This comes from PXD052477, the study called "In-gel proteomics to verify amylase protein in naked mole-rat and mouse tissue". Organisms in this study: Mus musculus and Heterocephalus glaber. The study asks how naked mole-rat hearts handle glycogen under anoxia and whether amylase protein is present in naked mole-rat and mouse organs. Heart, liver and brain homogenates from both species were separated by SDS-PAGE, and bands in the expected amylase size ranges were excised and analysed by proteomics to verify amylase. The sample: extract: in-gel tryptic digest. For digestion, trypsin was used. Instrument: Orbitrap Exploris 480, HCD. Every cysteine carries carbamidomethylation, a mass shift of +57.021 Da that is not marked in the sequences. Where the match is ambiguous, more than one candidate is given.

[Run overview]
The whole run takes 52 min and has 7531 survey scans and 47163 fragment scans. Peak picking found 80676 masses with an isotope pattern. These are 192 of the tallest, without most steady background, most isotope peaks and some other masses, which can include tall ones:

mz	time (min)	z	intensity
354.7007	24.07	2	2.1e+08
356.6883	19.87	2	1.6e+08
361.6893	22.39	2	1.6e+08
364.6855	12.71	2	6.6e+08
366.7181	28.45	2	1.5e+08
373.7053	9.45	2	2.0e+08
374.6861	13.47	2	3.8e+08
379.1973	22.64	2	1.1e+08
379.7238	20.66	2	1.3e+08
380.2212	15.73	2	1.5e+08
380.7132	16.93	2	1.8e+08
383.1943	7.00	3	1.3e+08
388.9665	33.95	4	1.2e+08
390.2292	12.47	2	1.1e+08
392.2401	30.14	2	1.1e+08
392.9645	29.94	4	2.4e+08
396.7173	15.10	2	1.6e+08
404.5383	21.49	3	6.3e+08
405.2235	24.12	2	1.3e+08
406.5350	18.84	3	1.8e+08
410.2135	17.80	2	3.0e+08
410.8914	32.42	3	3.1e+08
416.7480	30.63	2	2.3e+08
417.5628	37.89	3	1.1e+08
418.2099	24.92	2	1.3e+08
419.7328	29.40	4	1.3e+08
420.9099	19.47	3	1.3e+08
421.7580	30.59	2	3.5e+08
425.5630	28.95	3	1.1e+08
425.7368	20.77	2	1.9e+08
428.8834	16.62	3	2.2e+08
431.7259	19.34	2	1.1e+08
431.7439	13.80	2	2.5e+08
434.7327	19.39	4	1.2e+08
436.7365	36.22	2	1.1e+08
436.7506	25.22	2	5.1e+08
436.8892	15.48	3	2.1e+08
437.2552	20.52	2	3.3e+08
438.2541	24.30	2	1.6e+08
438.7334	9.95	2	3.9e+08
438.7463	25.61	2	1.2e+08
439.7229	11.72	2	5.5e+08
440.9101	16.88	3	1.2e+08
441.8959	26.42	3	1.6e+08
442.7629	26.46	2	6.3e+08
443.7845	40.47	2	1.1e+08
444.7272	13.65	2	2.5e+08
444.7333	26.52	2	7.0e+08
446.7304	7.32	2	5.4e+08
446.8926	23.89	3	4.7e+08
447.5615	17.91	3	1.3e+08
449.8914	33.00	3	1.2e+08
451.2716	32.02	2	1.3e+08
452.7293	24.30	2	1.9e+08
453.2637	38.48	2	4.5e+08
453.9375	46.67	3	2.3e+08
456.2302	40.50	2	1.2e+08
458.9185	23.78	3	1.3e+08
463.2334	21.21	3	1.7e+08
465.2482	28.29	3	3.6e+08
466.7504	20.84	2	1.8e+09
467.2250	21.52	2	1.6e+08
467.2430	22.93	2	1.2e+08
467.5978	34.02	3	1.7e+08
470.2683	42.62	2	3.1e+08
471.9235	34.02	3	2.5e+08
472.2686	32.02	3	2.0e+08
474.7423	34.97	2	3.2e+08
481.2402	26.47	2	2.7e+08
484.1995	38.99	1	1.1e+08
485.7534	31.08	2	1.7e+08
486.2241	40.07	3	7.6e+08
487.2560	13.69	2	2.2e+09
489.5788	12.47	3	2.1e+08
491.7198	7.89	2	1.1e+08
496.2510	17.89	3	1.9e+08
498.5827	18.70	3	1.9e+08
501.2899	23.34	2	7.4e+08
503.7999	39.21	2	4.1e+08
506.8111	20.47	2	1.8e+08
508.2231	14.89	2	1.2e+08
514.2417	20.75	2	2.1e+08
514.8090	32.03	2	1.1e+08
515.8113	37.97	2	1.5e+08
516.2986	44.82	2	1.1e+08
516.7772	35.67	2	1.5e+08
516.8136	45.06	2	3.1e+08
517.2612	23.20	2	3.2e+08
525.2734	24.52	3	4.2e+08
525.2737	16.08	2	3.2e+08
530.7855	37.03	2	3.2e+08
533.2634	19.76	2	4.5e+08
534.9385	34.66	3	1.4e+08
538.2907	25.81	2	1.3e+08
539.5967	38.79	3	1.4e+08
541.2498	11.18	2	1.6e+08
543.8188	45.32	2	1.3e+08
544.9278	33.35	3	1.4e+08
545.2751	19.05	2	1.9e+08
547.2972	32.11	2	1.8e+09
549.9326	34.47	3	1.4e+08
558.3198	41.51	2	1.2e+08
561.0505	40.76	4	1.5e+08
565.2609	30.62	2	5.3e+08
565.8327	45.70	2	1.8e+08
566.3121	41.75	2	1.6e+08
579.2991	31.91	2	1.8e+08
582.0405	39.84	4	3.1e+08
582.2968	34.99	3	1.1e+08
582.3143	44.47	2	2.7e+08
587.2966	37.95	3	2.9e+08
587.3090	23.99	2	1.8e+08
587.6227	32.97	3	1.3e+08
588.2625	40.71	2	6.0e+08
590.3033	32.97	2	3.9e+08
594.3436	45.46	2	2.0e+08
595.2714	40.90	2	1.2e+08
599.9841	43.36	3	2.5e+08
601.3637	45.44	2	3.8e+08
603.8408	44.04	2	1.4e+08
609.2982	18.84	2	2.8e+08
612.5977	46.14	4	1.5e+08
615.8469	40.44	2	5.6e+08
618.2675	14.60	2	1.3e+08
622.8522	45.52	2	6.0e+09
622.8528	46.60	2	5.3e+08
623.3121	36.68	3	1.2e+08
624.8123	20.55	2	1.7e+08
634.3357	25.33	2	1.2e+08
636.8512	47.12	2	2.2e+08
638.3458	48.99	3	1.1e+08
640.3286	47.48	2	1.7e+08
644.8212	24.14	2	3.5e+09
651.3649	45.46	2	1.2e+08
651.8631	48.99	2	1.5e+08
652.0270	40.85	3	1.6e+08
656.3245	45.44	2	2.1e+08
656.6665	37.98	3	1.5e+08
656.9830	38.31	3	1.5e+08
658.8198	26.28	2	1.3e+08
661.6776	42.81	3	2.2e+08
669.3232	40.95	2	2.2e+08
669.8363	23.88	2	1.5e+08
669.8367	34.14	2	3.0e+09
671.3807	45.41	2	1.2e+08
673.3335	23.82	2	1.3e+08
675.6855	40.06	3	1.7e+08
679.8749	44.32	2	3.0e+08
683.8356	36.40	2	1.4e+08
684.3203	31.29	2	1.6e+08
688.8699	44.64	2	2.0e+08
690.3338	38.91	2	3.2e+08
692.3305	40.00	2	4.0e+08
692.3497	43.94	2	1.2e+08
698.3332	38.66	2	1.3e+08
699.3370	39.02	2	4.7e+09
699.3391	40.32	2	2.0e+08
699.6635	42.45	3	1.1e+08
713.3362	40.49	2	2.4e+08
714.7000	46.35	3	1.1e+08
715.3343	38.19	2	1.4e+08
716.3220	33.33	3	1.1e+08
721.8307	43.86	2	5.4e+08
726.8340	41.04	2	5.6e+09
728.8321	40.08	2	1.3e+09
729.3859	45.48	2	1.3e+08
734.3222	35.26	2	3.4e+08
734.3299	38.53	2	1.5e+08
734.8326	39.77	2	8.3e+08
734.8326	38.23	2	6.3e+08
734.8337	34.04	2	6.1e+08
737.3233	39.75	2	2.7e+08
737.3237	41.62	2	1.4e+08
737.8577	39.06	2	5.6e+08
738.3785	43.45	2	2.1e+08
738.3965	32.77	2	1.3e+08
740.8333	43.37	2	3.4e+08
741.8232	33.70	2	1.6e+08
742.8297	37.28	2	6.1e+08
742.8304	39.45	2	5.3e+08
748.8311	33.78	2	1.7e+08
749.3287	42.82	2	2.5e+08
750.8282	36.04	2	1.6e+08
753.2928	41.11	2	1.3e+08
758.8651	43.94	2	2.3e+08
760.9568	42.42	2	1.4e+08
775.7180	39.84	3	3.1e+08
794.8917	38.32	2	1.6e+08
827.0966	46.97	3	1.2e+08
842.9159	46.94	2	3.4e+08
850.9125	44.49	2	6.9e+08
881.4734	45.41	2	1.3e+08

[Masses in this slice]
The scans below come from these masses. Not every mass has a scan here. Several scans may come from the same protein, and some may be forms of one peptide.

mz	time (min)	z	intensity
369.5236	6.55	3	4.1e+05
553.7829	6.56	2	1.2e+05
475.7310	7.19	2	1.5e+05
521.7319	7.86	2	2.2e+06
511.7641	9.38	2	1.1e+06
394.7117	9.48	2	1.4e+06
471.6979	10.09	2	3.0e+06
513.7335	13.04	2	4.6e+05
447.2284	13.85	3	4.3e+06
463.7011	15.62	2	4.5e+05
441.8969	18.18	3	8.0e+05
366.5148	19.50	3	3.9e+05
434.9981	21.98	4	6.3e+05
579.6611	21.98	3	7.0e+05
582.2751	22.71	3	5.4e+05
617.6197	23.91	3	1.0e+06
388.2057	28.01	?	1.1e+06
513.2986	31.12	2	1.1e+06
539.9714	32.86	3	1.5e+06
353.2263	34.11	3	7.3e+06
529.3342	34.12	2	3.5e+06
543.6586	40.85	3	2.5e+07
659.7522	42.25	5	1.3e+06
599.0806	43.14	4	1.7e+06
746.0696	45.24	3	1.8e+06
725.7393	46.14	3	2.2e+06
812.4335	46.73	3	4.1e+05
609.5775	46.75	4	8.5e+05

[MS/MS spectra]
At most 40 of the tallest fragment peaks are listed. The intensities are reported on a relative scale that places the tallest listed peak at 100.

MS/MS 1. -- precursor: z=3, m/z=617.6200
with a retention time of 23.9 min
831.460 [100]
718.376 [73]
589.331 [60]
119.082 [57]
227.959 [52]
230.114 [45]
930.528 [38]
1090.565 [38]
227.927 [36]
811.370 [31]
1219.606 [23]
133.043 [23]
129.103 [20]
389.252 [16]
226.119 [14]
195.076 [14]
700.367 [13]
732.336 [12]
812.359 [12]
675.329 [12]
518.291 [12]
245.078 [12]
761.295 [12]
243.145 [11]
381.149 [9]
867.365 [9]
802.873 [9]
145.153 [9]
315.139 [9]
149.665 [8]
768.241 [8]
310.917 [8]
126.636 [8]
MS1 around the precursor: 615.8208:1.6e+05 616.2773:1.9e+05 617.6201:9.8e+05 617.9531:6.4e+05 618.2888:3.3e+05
Potential peptides:
* TQGTDEECVLEAENKK 99%
From: B-cell receptor-associated protein (Bcap29, A0AAX6NYM9, Heterocephalus glaber)
Fragment ions:
831.46: y7
718.38: y6
589.33: y5
230.11: b2
930.53: y8
1090.57: y9
811.37: y14^2+
1219.61: y10
133.04: Imm-C(cam)
129.10: y1-H2O
389.25: y3
700.37: y6-H2O
732.34: y12^2+
518.29: y4
245.08: int(DE)
761.30: b7
243.15: int(NK)

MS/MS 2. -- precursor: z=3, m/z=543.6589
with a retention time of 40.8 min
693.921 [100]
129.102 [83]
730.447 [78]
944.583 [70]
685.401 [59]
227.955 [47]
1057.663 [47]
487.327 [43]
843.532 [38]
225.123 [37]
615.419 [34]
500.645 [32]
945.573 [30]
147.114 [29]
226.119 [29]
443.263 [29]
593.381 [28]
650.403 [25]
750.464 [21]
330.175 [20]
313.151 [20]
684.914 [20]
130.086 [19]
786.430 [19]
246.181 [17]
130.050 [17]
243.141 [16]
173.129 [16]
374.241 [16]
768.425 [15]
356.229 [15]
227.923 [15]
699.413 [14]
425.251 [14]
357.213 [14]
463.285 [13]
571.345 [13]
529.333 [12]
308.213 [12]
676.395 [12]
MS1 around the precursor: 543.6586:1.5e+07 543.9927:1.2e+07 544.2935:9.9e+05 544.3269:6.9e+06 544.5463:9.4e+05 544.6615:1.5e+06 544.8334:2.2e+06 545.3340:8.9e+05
Potential peptides:
* [Acetyl]-SLSNKLTLDKLQVK 99%
From: Phosphoglycerate kinase (PGK1, G5ALF6, Heterocephalus glaber)
Fragment ions:
693.92: y12^2+
129.10: y1-H2O
730.45: y6
944.58: y8
1057.66: y9
487.33: y4
843.53: y7
225.12: b2-H2O
615.42: y5
500.65: y13^3+
147.11: y1
443.26: int(LSNK)
593.38: y10^2+
650.40: y11^2+
750.46: y13^2+
684.91: y12-H2O^2+
130.09: y1-NH3
786.43: b7
246.18: y2
130.05: b1
374.24: y3
768.43: b7-H2O
356.23: y3-H2O
357.21: y3-NH3
529.33: y9^2+
308.21: y5^2+

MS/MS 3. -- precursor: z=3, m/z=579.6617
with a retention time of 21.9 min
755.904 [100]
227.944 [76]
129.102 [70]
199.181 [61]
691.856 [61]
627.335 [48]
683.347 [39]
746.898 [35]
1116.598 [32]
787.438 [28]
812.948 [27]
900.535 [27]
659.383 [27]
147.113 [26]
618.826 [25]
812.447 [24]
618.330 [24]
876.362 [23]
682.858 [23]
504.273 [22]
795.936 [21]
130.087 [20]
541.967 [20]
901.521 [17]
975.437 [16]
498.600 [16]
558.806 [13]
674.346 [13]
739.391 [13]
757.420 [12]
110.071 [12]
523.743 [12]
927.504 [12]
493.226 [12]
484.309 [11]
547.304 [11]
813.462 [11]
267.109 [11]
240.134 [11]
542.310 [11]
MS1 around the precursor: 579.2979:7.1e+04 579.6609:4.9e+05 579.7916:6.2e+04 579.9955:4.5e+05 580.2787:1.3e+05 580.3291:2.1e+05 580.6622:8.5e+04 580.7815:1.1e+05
Potential peptides:
* LLKEHSELQNRLEK 99%
From: B-cell receptor-associated protein (Bcap29, A0AAX6NYM9, Heterocephalus glaber)
Fragment ions:
755.90: y12^2+
129.10: y1-H2O
199.18: a2
691.86: y11^2+
627.34: y10^2+
683.35: y11-NH3^2+
746.90: y12-H2O^2+
1116.60: y9
787.44: y6
812.95: y13^2+ isotope
900.54: y7
659.38: y5
147.11: y1
618.83: y10-NH3^2+
812.45: y13^2+
618.33: y10-H2O^2+
504.27: y12^3+
795.94: b13^2+
130.09: y1-NH3
541.97: y13^3+
558.81: y9^2+
110.07: Imm-H
267.11: int(EH)

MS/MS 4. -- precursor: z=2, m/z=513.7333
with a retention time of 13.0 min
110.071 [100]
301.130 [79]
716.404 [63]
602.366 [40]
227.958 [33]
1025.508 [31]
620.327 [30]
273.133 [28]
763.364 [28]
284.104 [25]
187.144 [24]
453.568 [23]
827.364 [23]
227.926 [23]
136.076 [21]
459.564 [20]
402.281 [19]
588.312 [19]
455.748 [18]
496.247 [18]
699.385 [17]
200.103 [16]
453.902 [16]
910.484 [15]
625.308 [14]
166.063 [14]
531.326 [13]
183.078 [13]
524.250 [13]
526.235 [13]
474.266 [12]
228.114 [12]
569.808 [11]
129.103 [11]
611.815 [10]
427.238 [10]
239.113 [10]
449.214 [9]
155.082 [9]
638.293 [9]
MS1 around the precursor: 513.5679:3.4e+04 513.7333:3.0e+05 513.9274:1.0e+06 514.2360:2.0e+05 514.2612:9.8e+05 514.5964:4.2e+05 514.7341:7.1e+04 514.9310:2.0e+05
Potential peptides:
* AQSDVMTM[Oxidation]K 60%
* AQSDVM[Oxidation]TMK 30%
The fragments leave the site open.
From: B-cell receptor-associated protein (Bcap29, A0AAX6NYM9, Heterocephalus glaber)
Fragment ions (first sequence):
763.36: y7-CH4SO
827.36: y7
200.10: b2
625.31: y5
183.08: b2-NH3
526.24: y4
129.10: y1-H2O

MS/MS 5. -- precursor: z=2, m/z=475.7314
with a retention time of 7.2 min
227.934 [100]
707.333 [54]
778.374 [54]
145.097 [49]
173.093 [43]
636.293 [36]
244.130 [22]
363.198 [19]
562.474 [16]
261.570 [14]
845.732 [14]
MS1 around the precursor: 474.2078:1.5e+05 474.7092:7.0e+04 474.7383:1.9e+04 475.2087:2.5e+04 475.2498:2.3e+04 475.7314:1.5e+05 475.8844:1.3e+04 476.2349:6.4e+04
Potential peptides:
* TAAASADSTR 90%
From: E2 NEDD8-conjugating enzyme (UBE2F, G5BHH0, Heterocephalus glaber)
Fragment ions:
707.33: y7
778.37: y8
145.10: a2
173.09: b2
636.29: y6
244.13: b3
363.20: y3

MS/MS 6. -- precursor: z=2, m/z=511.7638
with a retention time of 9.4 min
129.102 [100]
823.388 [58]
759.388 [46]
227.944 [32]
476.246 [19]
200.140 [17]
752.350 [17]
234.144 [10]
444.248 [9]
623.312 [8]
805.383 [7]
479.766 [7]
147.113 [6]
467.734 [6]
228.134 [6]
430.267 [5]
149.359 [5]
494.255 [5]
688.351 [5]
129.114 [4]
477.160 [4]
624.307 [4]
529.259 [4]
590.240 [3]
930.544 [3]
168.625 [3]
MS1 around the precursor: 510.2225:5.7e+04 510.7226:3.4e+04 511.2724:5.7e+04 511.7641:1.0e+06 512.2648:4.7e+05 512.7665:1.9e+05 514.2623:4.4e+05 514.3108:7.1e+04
Potential peptides:
* AKAEEM[Oxidation]LSK 99%
From: Growth factor receptor-bound protein 2 (Grb2, Q60631, Mus musculus)
Fragment ions:
129.10: y1-H2O
823.39: y7
759.39: y7-CH4SO
476.25: y8^2+
200.14: b2
752.35: y6
234.14: y2
444.25: y8-CH4SO^2+
623.31: y5
805.38: y7-H2O
479.77: p-CH4SO^2+
147.11: y1
467.73: y8-NH3^2+
430.27: y4-CH4SO
688.35: y6-CH4SO
529.26: b5

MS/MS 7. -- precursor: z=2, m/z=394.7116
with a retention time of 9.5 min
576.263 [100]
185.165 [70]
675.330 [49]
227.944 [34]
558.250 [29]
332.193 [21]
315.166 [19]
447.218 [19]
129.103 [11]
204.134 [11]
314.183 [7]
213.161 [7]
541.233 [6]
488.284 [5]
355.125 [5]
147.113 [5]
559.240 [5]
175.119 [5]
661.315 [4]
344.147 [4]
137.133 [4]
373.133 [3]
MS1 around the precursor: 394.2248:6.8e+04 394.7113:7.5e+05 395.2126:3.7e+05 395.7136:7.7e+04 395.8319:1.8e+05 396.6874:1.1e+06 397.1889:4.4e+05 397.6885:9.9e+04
Potential peptides:
* LVEDQGK 99%
From: B-cell receptor-associated protein (Bcap29, A0AAX6NYM9, Heterocephalus glaber)
Fragment ions:
576.26: y5
185.17: a2
675.33: y6
558.25: y5-H2O
332.19: y3
315.17: y3-NH3
447.22: y4
129.10: y1-H2O
204.13: y2
314.18: y3-H2O
213.16: b2
355.13: int(EDQ-H2O)
147.11: y1
559.24: y5-NH3
344.15: int(VED)
373.13: int(EDQ)

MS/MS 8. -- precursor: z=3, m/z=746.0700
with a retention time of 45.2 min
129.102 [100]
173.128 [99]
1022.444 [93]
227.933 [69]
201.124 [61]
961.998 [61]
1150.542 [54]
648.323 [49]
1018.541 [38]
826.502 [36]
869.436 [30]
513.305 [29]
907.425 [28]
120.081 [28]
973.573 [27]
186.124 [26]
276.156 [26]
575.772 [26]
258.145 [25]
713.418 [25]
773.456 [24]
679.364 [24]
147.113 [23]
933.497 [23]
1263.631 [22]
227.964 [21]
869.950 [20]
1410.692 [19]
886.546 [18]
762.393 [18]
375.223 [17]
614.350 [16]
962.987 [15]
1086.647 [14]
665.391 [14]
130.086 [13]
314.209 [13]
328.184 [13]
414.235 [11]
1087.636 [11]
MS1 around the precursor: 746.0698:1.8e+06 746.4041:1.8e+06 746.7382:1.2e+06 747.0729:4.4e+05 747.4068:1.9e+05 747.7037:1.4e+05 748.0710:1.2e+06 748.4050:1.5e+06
Potential peptides:
* SLLGKDVLFLKDCVGSEVEK 99%
From: Phosphoglycerate kinase (PGK1, G5ALF6, Heterocephalus glaber)
Fragment ions:
129.10: y1-H2O
173.13: a2
1022.44: y9
201.12: b2
962.00: y17^2+
1150.54: y10
648.32: y6
1018.54: y18^2+
826.50: b8
869.44: y15^2+
907.43: y8
120.08: Imm-F
973.57: b9
186.12: int(GK)
276.16: y2
575.77: y10^2+
258.15: y2-H2O
713.42: b7
679.36: y18^3+
147.11: y1
933.50: y16^2+
1263.63: y11
1410.69: y12
762.39: y13^2+
375.22: y3
614.35: b6
1086.65: b10
665.39: b12^2+
130.09: y1-NH3
314.21: b3
328.18: int(DVL)
414.24: int(LGKD)

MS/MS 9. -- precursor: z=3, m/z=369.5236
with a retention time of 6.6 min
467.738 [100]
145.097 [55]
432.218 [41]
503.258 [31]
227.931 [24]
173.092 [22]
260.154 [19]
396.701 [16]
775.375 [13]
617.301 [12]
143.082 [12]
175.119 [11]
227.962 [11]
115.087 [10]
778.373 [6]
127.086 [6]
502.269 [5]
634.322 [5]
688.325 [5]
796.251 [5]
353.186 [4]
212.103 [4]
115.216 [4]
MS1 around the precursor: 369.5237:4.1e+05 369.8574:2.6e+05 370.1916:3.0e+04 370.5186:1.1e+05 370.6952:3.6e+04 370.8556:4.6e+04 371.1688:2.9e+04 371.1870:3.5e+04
Potential peptides:
* TAAASADSTRR 99%
From: E2 NEDD8-conjugating enzyme (UBE2F, G5BHH0, Heterocephalus glaber)
Fragment ions:
467.74: y9^2+
145.10: a2
432.22: y8^2+
503.26: y10^2+
173.09: b2
260.15: y4^2+
396.70: y7^2+
775.38: y7-NH3
617.30: y5-NH3
143.08: int(AA)
175.12: y1
115.09: int(AA-CO)
502.27: y4-NH3
634.32: y5
353.19: y6^2+

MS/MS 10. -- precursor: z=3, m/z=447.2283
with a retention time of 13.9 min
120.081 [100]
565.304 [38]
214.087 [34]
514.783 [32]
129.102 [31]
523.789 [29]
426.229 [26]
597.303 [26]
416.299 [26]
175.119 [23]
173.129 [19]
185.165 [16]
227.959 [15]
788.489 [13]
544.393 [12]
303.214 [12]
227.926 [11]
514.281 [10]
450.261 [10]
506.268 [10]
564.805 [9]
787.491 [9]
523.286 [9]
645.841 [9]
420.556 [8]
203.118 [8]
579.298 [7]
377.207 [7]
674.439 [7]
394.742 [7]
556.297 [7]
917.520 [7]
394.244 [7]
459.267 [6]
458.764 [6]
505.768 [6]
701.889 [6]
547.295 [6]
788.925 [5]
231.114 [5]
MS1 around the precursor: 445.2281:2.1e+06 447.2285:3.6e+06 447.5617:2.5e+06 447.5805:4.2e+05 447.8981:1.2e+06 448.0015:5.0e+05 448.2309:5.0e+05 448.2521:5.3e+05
Potential peptides:
* FM[Oxidation]EENEKLKR 99%
From: B-cell receptor-associated protein (Bcap29, A0AAX6NYM9, Heterocephalus glaber)
Fragment ions:
120.08: Imm-F
416.30: y3
175.12: y1
544.39: y4
303.21: y2
514.28: y8-H2O^2+
523.29: y8^2+
394.24: y6^2+
459.27: y7^2+ isotope
458.76: y7^2+
231.11: b2-CH4SO

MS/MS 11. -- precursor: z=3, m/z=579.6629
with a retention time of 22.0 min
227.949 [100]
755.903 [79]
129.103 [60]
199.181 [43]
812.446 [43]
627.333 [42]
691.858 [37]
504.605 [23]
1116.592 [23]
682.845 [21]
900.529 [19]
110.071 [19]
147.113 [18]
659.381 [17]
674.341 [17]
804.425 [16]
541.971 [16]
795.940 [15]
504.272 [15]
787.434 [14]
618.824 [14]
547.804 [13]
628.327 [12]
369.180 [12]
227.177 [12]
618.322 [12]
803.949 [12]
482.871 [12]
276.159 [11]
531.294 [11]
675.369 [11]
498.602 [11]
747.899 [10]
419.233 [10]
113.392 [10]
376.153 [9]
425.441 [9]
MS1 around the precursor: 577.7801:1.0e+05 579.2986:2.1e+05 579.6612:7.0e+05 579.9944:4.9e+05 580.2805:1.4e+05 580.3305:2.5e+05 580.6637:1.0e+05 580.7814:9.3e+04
Same precursor as scan 3 and at about the same time. The peaks in common include scan 3's y7, y9, y10^2+, y11^2+, y12^2+, y12^3+, y13^2+ and y13^3+.
Potential peptides:
* LLKEHSELQNRLEK 99%
From: B-cell receptor-associated protein (Bcap29, A0AAX6NYM9, Heterocephalus glaber)
Fragment ions:
755.90: y12^2+
129.10: y1-H2O
199.18: a2
812.45: y13^2+
627.33: y10^2+
691.86: y11^2+
504.61: y12^3+ isotope
1116.59: y9
682.85: y11-H2O^2+
900.53: y7
110.07: Imm-H
147.11: y1
659.38: y5
541.97: y13^3+
795.94: b13^2+
504.27: y12^3+
787.43: y6
618.82: y10-NH3^2+
227.18: b2
618.32: y10-H2O^2+
276.16: y2
531.29: b9-NH3^2+
419.23: b7^2+

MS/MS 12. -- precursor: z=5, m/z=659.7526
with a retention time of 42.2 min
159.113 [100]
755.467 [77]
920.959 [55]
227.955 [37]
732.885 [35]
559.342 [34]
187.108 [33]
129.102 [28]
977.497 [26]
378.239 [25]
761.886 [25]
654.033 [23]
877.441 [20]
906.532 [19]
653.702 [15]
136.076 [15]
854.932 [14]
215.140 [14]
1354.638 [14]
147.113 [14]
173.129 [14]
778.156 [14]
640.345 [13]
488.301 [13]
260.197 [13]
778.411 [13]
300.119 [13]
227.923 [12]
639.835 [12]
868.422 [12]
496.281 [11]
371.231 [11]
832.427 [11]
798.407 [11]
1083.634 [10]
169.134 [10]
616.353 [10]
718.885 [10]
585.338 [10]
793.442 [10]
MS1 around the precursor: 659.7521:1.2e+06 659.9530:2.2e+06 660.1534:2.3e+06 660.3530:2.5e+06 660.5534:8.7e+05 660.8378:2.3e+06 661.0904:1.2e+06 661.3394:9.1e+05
Potential peptides:
* SVVLM[Oxidation]SHLGRPDGVPM[Oxidation]PDKYSLQPVAVELK 90%
From: Phosphoglycerate kinase (PGK1, G5ALF6, Heterocephalus glaber)
Fragment ions:
159.11: a2
755.47: y7
732.89: b14^2+
559.34: y5
187.11: b2
129.10: y1-H2O
378.24: y7^2+
136.08: Imm-Y
854.93: b16^2+
147.11: y1
260.20: y2
496.28: int(PVAVE)
371.23: y3-H2O
1083.63: y10

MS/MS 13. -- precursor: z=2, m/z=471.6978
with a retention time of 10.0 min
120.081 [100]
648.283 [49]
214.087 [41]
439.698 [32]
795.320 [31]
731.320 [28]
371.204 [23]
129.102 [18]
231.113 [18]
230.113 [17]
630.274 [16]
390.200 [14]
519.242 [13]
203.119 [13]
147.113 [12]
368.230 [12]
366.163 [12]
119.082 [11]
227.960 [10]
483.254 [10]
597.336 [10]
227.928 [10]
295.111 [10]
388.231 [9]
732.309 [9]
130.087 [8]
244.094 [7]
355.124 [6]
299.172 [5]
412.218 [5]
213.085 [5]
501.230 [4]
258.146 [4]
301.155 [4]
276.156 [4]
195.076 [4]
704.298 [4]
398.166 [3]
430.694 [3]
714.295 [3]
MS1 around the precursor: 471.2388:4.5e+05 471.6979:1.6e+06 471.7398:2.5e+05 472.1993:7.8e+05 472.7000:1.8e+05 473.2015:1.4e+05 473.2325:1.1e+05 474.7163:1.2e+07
Potential peptides:
* FM[Oxidation]EENEK 99%
From: B-cell receptor-associated protein (Bcap29, A0AAX6NYM9, Heterocephalus glaber)
Fragment ions:
120.08: Imm-F
648.28: y5
439.70: p-CH4SO^2+
795.32: y6
731.32: y6-CH4SO
129.10: y1-H2O
231.11: b2-CH4SO
630.27: y5-H2O
390.20: y3
519.24: y4
147.11: y1
366.16: y6-CH4SO^2+
295.11: b2
130.09: y1-NH3
244.09: int(EN)
501.23: y4-H2O
258.15: y2-H2O
276.16: y2
398.17: y6^2+

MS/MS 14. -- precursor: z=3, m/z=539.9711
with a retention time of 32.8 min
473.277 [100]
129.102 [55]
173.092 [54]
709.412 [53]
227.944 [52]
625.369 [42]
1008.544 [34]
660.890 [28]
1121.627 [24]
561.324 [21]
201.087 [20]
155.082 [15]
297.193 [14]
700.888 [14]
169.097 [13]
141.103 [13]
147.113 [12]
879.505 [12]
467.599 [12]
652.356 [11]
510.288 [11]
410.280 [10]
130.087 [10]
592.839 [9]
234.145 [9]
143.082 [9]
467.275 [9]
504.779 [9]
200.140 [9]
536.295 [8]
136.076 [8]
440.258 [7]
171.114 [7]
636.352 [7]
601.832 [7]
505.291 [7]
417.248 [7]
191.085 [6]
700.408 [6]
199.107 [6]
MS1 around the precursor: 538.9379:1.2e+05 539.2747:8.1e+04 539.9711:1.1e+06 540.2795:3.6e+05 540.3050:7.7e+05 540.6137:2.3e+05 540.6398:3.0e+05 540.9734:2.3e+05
Potential peptides:
* AEPAKIEAFRASLSK 99%
From: Phosphoglycerate kinase (PGK1, G5ALF6, Heterocephalus glaber)
Fragment ions:
473.28: y13^3+
129.10: y1-H2O
173.09: a2
709.41: y13^2+
625.37: y11^2+
1008.54: y9
660.89: y12^2+
1121.63: y10
561.32: y10^2+
201.09: b2
297.19: int(PAK)
700.89: y13-NH3^2+
169.10: int(PA)
141.10: int(PA-CO)
147.11: y1
879.51: y8
410.28: int(PAKI)
130.09: y1-NH3
234.15: y2
504.78: y9^2+
200.14: int(AK)
440.26: y8^2+
636.35: b12^2+
505.29: y5
700.41: y13-H2O^2+

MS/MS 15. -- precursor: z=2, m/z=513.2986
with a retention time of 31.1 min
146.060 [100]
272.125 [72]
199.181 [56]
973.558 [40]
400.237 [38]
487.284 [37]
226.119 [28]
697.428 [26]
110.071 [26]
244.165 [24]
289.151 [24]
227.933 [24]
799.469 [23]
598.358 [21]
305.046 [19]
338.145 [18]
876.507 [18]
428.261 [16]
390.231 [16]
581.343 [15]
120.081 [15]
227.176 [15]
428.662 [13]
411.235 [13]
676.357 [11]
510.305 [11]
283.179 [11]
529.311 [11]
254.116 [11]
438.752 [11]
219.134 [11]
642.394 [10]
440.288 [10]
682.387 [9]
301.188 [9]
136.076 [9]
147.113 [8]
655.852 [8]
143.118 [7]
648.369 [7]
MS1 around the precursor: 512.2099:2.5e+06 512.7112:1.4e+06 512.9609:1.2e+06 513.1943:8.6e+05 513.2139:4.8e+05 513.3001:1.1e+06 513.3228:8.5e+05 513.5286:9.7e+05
Potential peptides: unassigned

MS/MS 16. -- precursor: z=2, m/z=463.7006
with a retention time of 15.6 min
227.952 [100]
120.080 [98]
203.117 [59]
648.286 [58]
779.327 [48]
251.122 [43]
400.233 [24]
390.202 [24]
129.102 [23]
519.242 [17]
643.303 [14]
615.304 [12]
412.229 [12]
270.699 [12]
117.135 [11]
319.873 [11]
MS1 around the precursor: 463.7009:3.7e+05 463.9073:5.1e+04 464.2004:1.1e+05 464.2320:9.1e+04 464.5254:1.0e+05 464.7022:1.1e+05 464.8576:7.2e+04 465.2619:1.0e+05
Compared with scan 13, the neutral mass is about 15.99 Da lighter. Shared peaks include scan 13's y3, y4 and y5. Shifted by that mass: that scan's y6 to 779.33.
Potential peptides:
* FMEENEK 99%
From: B-cell receptor-associated protein (Bcap29, A0AAX6NYM9, Heterocephalus glaber)
Fragment ions:
120.08: Imm-F
648.29: y5
779.33: y6
251.12: a2
390.20: y3
129.10: y1-H2O
519.24: y4

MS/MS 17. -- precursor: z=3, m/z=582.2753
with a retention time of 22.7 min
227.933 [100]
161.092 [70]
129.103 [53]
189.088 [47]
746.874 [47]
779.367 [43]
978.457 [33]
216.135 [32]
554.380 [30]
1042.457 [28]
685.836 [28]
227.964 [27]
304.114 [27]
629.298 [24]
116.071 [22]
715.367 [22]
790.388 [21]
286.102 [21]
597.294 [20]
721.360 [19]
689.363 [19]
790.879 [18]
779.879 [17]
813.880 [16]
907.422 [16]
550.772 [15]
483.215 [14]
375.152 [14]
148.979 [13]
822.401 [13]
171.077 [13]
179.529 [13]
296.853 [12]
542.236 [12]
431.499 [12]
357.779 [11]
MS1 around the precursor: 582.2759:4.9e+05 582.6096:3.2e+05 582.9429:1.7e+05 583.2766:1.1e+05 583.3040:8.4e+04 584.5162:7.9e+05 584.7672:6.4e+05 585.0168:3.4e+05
Potential peptides:
* TSDALSKAQSDVM[Oxidation]TM[Oxidation]K 90%
From: B-cell receptor-associated protein (Bcap29, A0AAX6NYM9, Heterocephalus glaber)
Fragment ions:
161.09: a2
129.10: y1-H2O
189.09: b2
779.37: y7-CH4SO
978.46: y9-CH4SO
1042.46: y9
685.84: y12^2+
304.11: b3
629.30: y11^2+
286.10: b3-H2O
597.29: y11-CH4SO^2+
721.36: y13^2+
813.88: y15-NH3^2+
907.42: y8-CH4SO
375.15: b4
171.08: b2-H2O
542.24: y4

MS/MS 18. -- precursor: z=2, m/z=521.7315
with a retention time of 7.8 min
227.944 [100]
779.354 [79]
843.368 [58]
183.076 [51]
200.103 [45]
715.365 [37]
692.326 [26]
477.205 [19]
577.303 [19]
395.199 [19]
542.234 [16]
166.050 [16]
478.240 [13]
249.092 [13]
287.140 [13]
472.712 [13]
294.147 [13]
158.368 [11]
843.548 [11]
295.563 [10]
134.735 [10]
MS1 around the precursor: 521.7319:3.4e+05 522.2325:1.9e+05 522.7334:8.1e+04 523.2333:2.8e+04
Potential peptides:
* AQSDVM[Oxidation]TM[Oxidation]K 99%
From: B-cell receptor-associated protein (Bcap29, A0AAX6NYM9, Heterocephalus glaber)
Fragment ions:
843.37: y7
183.08: b2-NH3
200.10: b2
477.21: y8-H2O^2+
577.30: y5-CH4SO
395.20: y3
542.23: y4
287.14: b3
294.15: y2

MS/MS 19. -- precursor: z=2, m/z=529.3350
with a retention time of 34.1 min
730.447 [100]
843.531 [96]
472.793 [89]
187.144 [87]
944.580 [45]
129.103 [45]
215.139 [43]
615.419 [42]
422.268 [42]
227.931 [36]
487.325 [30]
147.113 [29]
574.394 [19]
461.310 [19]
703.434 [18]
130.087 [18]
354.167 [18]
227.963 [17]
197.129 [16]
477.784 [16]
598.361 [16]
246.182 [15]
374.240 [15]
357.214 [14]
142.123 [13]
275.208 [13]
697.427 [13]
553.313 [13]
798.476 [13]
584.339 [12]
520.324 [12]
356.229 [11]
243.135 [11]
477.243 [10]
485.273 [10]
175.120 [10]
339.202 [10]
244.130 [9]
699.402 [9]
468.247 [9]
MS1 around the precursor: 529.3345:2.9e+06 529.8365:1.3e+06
Against scan 2, the neutral mass is about 571.30 Da lighter. Shared peaks include scan 2's y1, y2, y3, y4, y5, y6, y7 and y8.
Potential peptides:
* LTLDKLQVK 99%
From: Phosphoglycerate kinase (PGK1, G5ALF6, Heterocephalus glaber)
Fragment ions:
730.45: y6
843.53: y7
472.79: y8^2+
187.14: a2
944.58: y8
129.10: y1-H2O
215.14: b2
615.42: y5
422.27: y7^2+
487.33: y4
147.11: y1
130.09: y1-NH3
197.13: b2-H2O
246.18: y2
374.24: y3
357.21: y3-NH3
356.23: y3-H2O
485.27: int(DKLQ)
244.13: int(DK)

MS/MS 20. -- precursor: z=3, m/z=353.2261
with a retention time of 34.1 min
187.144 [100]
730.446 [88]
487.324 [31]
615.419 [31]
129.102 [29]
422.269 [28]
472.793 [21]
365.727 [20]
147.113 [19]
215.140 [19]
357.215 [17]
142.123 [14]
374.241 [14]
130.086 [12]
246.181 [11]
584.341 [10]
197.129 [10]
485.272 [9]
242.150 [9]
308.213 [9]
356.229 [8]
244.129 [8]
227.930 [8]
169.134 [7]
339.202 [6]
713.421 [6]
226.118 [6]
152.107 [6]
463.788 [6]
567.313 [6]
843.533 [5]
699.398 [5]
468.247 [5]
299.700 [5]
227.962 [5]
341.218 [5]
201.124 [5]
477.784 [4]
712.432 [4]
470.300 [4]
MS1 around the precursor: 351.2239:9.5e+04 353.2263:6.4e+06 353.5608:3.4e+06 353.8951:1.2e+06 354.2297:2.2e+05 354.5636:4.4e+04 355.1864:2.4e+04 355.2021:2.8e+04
Same neutral mass as scan 19, in a different charge state and at about the same time. Recurring here: scan 19's y2, y3, y4, y5, y6, y7, y7^2+ and y8^2+.
Potential peptides:
* LTLDKLQVK 99%
From: Phosphoglycerate kinase (PGK1, G5ALF6, Heterocephalus glaber)
Fragment ions:
187.14: a2
730.45: y6
487.32: y4
615.42: y5
129.10: y1-H2O
422.27: y7^2+
472.79: y8^2+
365.73: y6^2+
147.11: y1
215.14: b2
357.22: y3-NH3
374.24: y3
130.09: y1-NH3
246.18: y2
197.13: b2-H2O
485.27: int(DKLQ)
242.15: int(LQ)
308.21: y5^2+
356.23: y3-H2O
244.13: int(DK)
713.42: y6-NH3
463.79: y8-H2O^2+
843.53: y7
299.70: y5-NH3^2+
341.22: int(LQV)
712.43: y6-H2O
470.30: y4-NH3

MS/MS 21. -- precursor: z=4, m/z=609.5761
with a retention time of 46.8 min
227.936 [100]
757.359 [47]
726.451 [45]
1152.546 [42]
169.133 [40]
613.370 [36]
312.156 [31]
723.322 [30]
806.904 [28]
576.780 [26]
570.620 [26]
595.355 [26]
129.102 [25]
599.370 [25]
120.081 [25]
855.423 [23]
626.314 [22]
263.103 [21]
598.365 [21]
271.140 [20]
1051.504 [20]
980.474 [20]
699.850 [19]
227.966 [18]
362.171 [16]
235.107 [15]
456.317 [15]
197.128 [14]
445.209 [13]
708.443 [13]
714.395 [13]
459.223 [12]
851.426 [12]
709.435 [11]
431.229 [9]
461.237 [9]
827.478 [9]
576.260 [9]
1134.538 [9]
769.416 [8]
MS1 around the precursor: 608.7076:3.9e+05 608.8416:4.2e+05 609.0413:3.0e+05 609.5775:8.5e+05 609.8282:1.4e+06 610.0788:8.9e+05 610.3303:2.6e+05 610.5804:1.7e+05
Potential peptides:
* NGVKITLPVDFVTAEKFDENAK 99%
From: Phosphoglycerate kinase (PGK1, G5ALF6, Heterocephalus glaber)
Fragment ions:
757.36: y13^2+
726.45: b7
1152.55: y10
169.13: int(PV-CO)
613.37: b6
312.16: int(PVD)
723.32: y6
806.90: y14^2+
576.78: y10^2+
570.62: y15^3+
595.36: b6-H2O
129.10: y1-H2O
120.08: Imm-F
855.42: y15^2+
626.31: y11^2+
263.10: int(DF)
271.14: b3
1051.50: y9
980.47: y8
699.85: y12^2+
362.17: y6^2+
235.11: int(DF-CO)
456.32: int(KITL)
197.13: int(PV)
708.44: b7-H2O
459.22: int(PVDF)
851.43: y7
709.44: b7-NH3
461.24: y4
576.26: y5
1134.54: y10-H2O

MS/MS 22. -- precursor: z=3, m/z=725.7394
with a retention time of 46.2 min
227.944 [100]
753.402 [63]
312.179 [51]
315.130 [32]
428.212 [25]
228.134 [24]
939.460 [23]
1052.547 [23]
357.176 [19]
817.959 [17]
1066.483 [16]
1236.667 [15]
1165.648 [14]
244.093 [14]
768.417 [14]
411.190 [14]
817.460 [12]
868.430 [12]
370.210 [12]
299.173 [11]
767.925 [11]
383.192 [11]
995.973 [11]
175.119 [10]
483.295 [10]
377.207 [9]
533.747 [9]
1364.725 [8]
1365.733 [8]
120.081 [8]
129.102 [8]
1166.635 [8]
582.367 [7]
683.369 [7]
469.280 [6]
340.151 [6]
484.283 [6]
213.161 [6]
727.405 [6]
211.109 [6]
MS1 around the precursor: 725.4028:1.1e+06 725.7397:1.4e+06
Potential peptides: no reliable match
Seems to contain ions of: INEAIVAVQAIIADPKTDHR (3+, m/z 725.40): y1 175.12, b2 228.13, y2 312.18, b3 357.18, b4 428.21, y6 753.40, y7 868.43, y8 939.46, y9 1052.55, y11 1236.67, y12 1364.73

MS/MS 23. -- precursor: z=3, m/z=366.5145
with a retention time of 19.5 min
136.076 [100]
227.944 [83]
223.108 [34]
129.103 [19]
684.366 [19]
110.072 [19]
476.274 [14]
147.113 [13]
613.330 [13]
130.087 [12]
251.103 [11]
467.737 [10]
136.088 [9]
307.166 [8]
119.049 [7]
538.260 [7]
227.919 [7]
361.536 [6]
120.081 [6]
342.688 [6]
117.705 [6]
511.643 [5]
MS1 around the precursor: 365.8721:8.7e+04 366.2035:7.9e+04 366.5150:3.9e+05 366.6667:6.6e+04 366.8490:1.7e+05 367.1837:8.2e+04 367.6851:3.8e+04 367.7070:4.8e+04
Potential peptides:
* YSYAHSLEK 99%
From: B-cell receptor-associated protein (Bcap29, A0AAX6NYM9, Heterocephalus glaber)
Fragment ions:
136.08: Imm-Y
223.11: a2
129.10: y1-H2O
684.37: y6
110.07: Imm-H
476.27: y4
147.11: y1
613.33: y5
130.09: y1-NH3
251.10: b2
467.74: y8^2+
307.17: y5^2+
342.69: y6^2+

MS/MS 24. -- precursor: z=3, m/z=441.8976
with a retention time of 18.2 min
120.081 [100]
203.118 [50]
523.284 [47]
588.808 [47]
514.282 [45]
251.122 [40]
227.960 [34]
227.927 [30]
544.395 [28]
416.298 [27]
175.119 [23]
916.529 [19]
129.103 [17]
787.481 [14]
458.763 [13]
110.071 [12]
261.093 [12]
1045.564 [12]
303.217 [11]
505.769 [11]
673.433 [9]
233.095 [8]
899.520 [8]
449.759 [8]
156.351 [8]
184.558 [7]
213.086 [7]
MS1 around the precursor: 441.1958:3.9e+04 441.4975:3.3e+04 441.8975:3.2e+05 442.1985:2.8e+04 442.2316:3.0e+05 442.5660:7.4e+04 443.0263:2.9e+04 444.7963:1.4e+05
Compared with scan 10, the neutral mass is about 15.99 Da lighter. The peaks in common include scan 10's y1, y2, y3, y4, y7^2+ and y8^2+.
Potential peptides:
* FMEENEKLKR 99%
From: B-cell receptor-associated protein (Bcap29, A0AAX6NYM9, Heterocephalus glaber)
Fragment ions:
120.08: Imm-F
523.28: y8^2+
588.81: y9^2+
514.28: y8-H2O^2+
251.12: a2
544.40: y4
416.30: y3
175.12: y1
916.53: y7
787.48: y6
458.76: y7^2+
261.09: int(ME)
1045.56: y8
303.22: y2
673.43: y5
233.10: int(ME-CO)
449.76: y7-H2O^2+

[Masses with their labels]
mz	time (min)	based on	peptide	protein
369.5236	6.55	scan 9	TAAASADSTRR	UBE2F
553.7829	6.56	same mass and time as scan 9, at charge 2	TAAASADSTRR	UBE2F
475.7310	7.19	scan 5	TAAASADSTR	UBE2F
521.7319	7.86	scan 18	AQSDVM[Oxidation]TM[Oxidation]K	Bcap29
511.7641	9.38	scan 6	AKAEEM[Oxidation]LSK	Grb2
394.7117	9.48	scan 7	LVEDQGK	Bcap29
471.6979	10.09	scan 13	FM[Oxidation]EENEK	Bcap29
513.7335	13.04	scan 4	AQSDVMTM[Oxidation]K (site uncertain)	Bcap29
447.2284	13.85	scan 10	FM[Oxidation]EENEKLKR	Bcap29
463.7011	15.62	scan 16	FMEENEK	Bcap29
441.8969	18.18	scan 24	FMEENEKLKR	Bcap29
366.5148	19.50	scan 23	YSYAHSLEK	Bcap29
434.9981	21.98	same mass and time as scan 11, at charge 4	LLKEHSELQNRLEK	Bcap29
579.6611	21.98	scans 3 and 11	LLKEHSELQNRLEK	Bcap29
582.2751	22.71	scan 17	TSDALSKAQSDVM[Oxidation]TM[Oxidation]K	Bcap29
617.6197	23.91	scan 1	TQGTDEECVLEAENKK	Bcap29
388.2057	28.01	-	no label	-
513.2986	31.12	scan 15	no label	-
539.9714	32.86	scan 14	AEPAKIEAFRASLSK	PGK1
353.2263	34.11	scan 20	LTLDKLQVK	PGK1
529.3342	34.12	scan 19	LTLDKLQVK	PGK1
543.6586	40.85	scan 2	[Acetyl]-SLSNKLTLDKLQVK	PGK1
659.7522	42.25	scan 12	SVVLM[Oxidation]SHLGRPDGVPM[Oxidation]PDKYSLQPVAVELK	PGK1
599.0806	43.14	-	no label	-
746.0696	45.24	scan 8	SLLGKDVLFLKDCVGSEVEK	PGK1
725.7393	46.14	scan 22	no label	-
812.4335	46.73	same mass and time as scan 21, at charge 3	NGVKITLPVDFVTAEKFDENAK	PGK1
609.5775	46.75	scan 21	NGVKITLPVDFVTAEKFDENAK	PGK1

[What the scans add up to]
- Scans 1, 3, 4, 7, 10, 11, 13, 16, 17, 18, 23 and 24: 8 peptides of B-cell receptor-associated protein (Bcap29, A0AAX6NYM9, Heterocephalus glaber). These scans cover residues 73-81, 151-160, 164-186, 194-209 and 222-235 of its 241 residues.
- Scans 2, 8, 12, 14, 19, 20 and 21: 6 peptides of Phosphoglycerate kinase (PGK1, G5ALF6, Heterocephalus glaber). These scans cover residues 2-15, 57-106, 142-156 and 276-297 of its 417 residues.
- Scans 5 and 9: 2 peptides of E2 NEDD8-conjugating enzyme (UBE2F, G5BHH0, Heterocephalus glaber). These scans cover residues 19-29 of its 185 residues.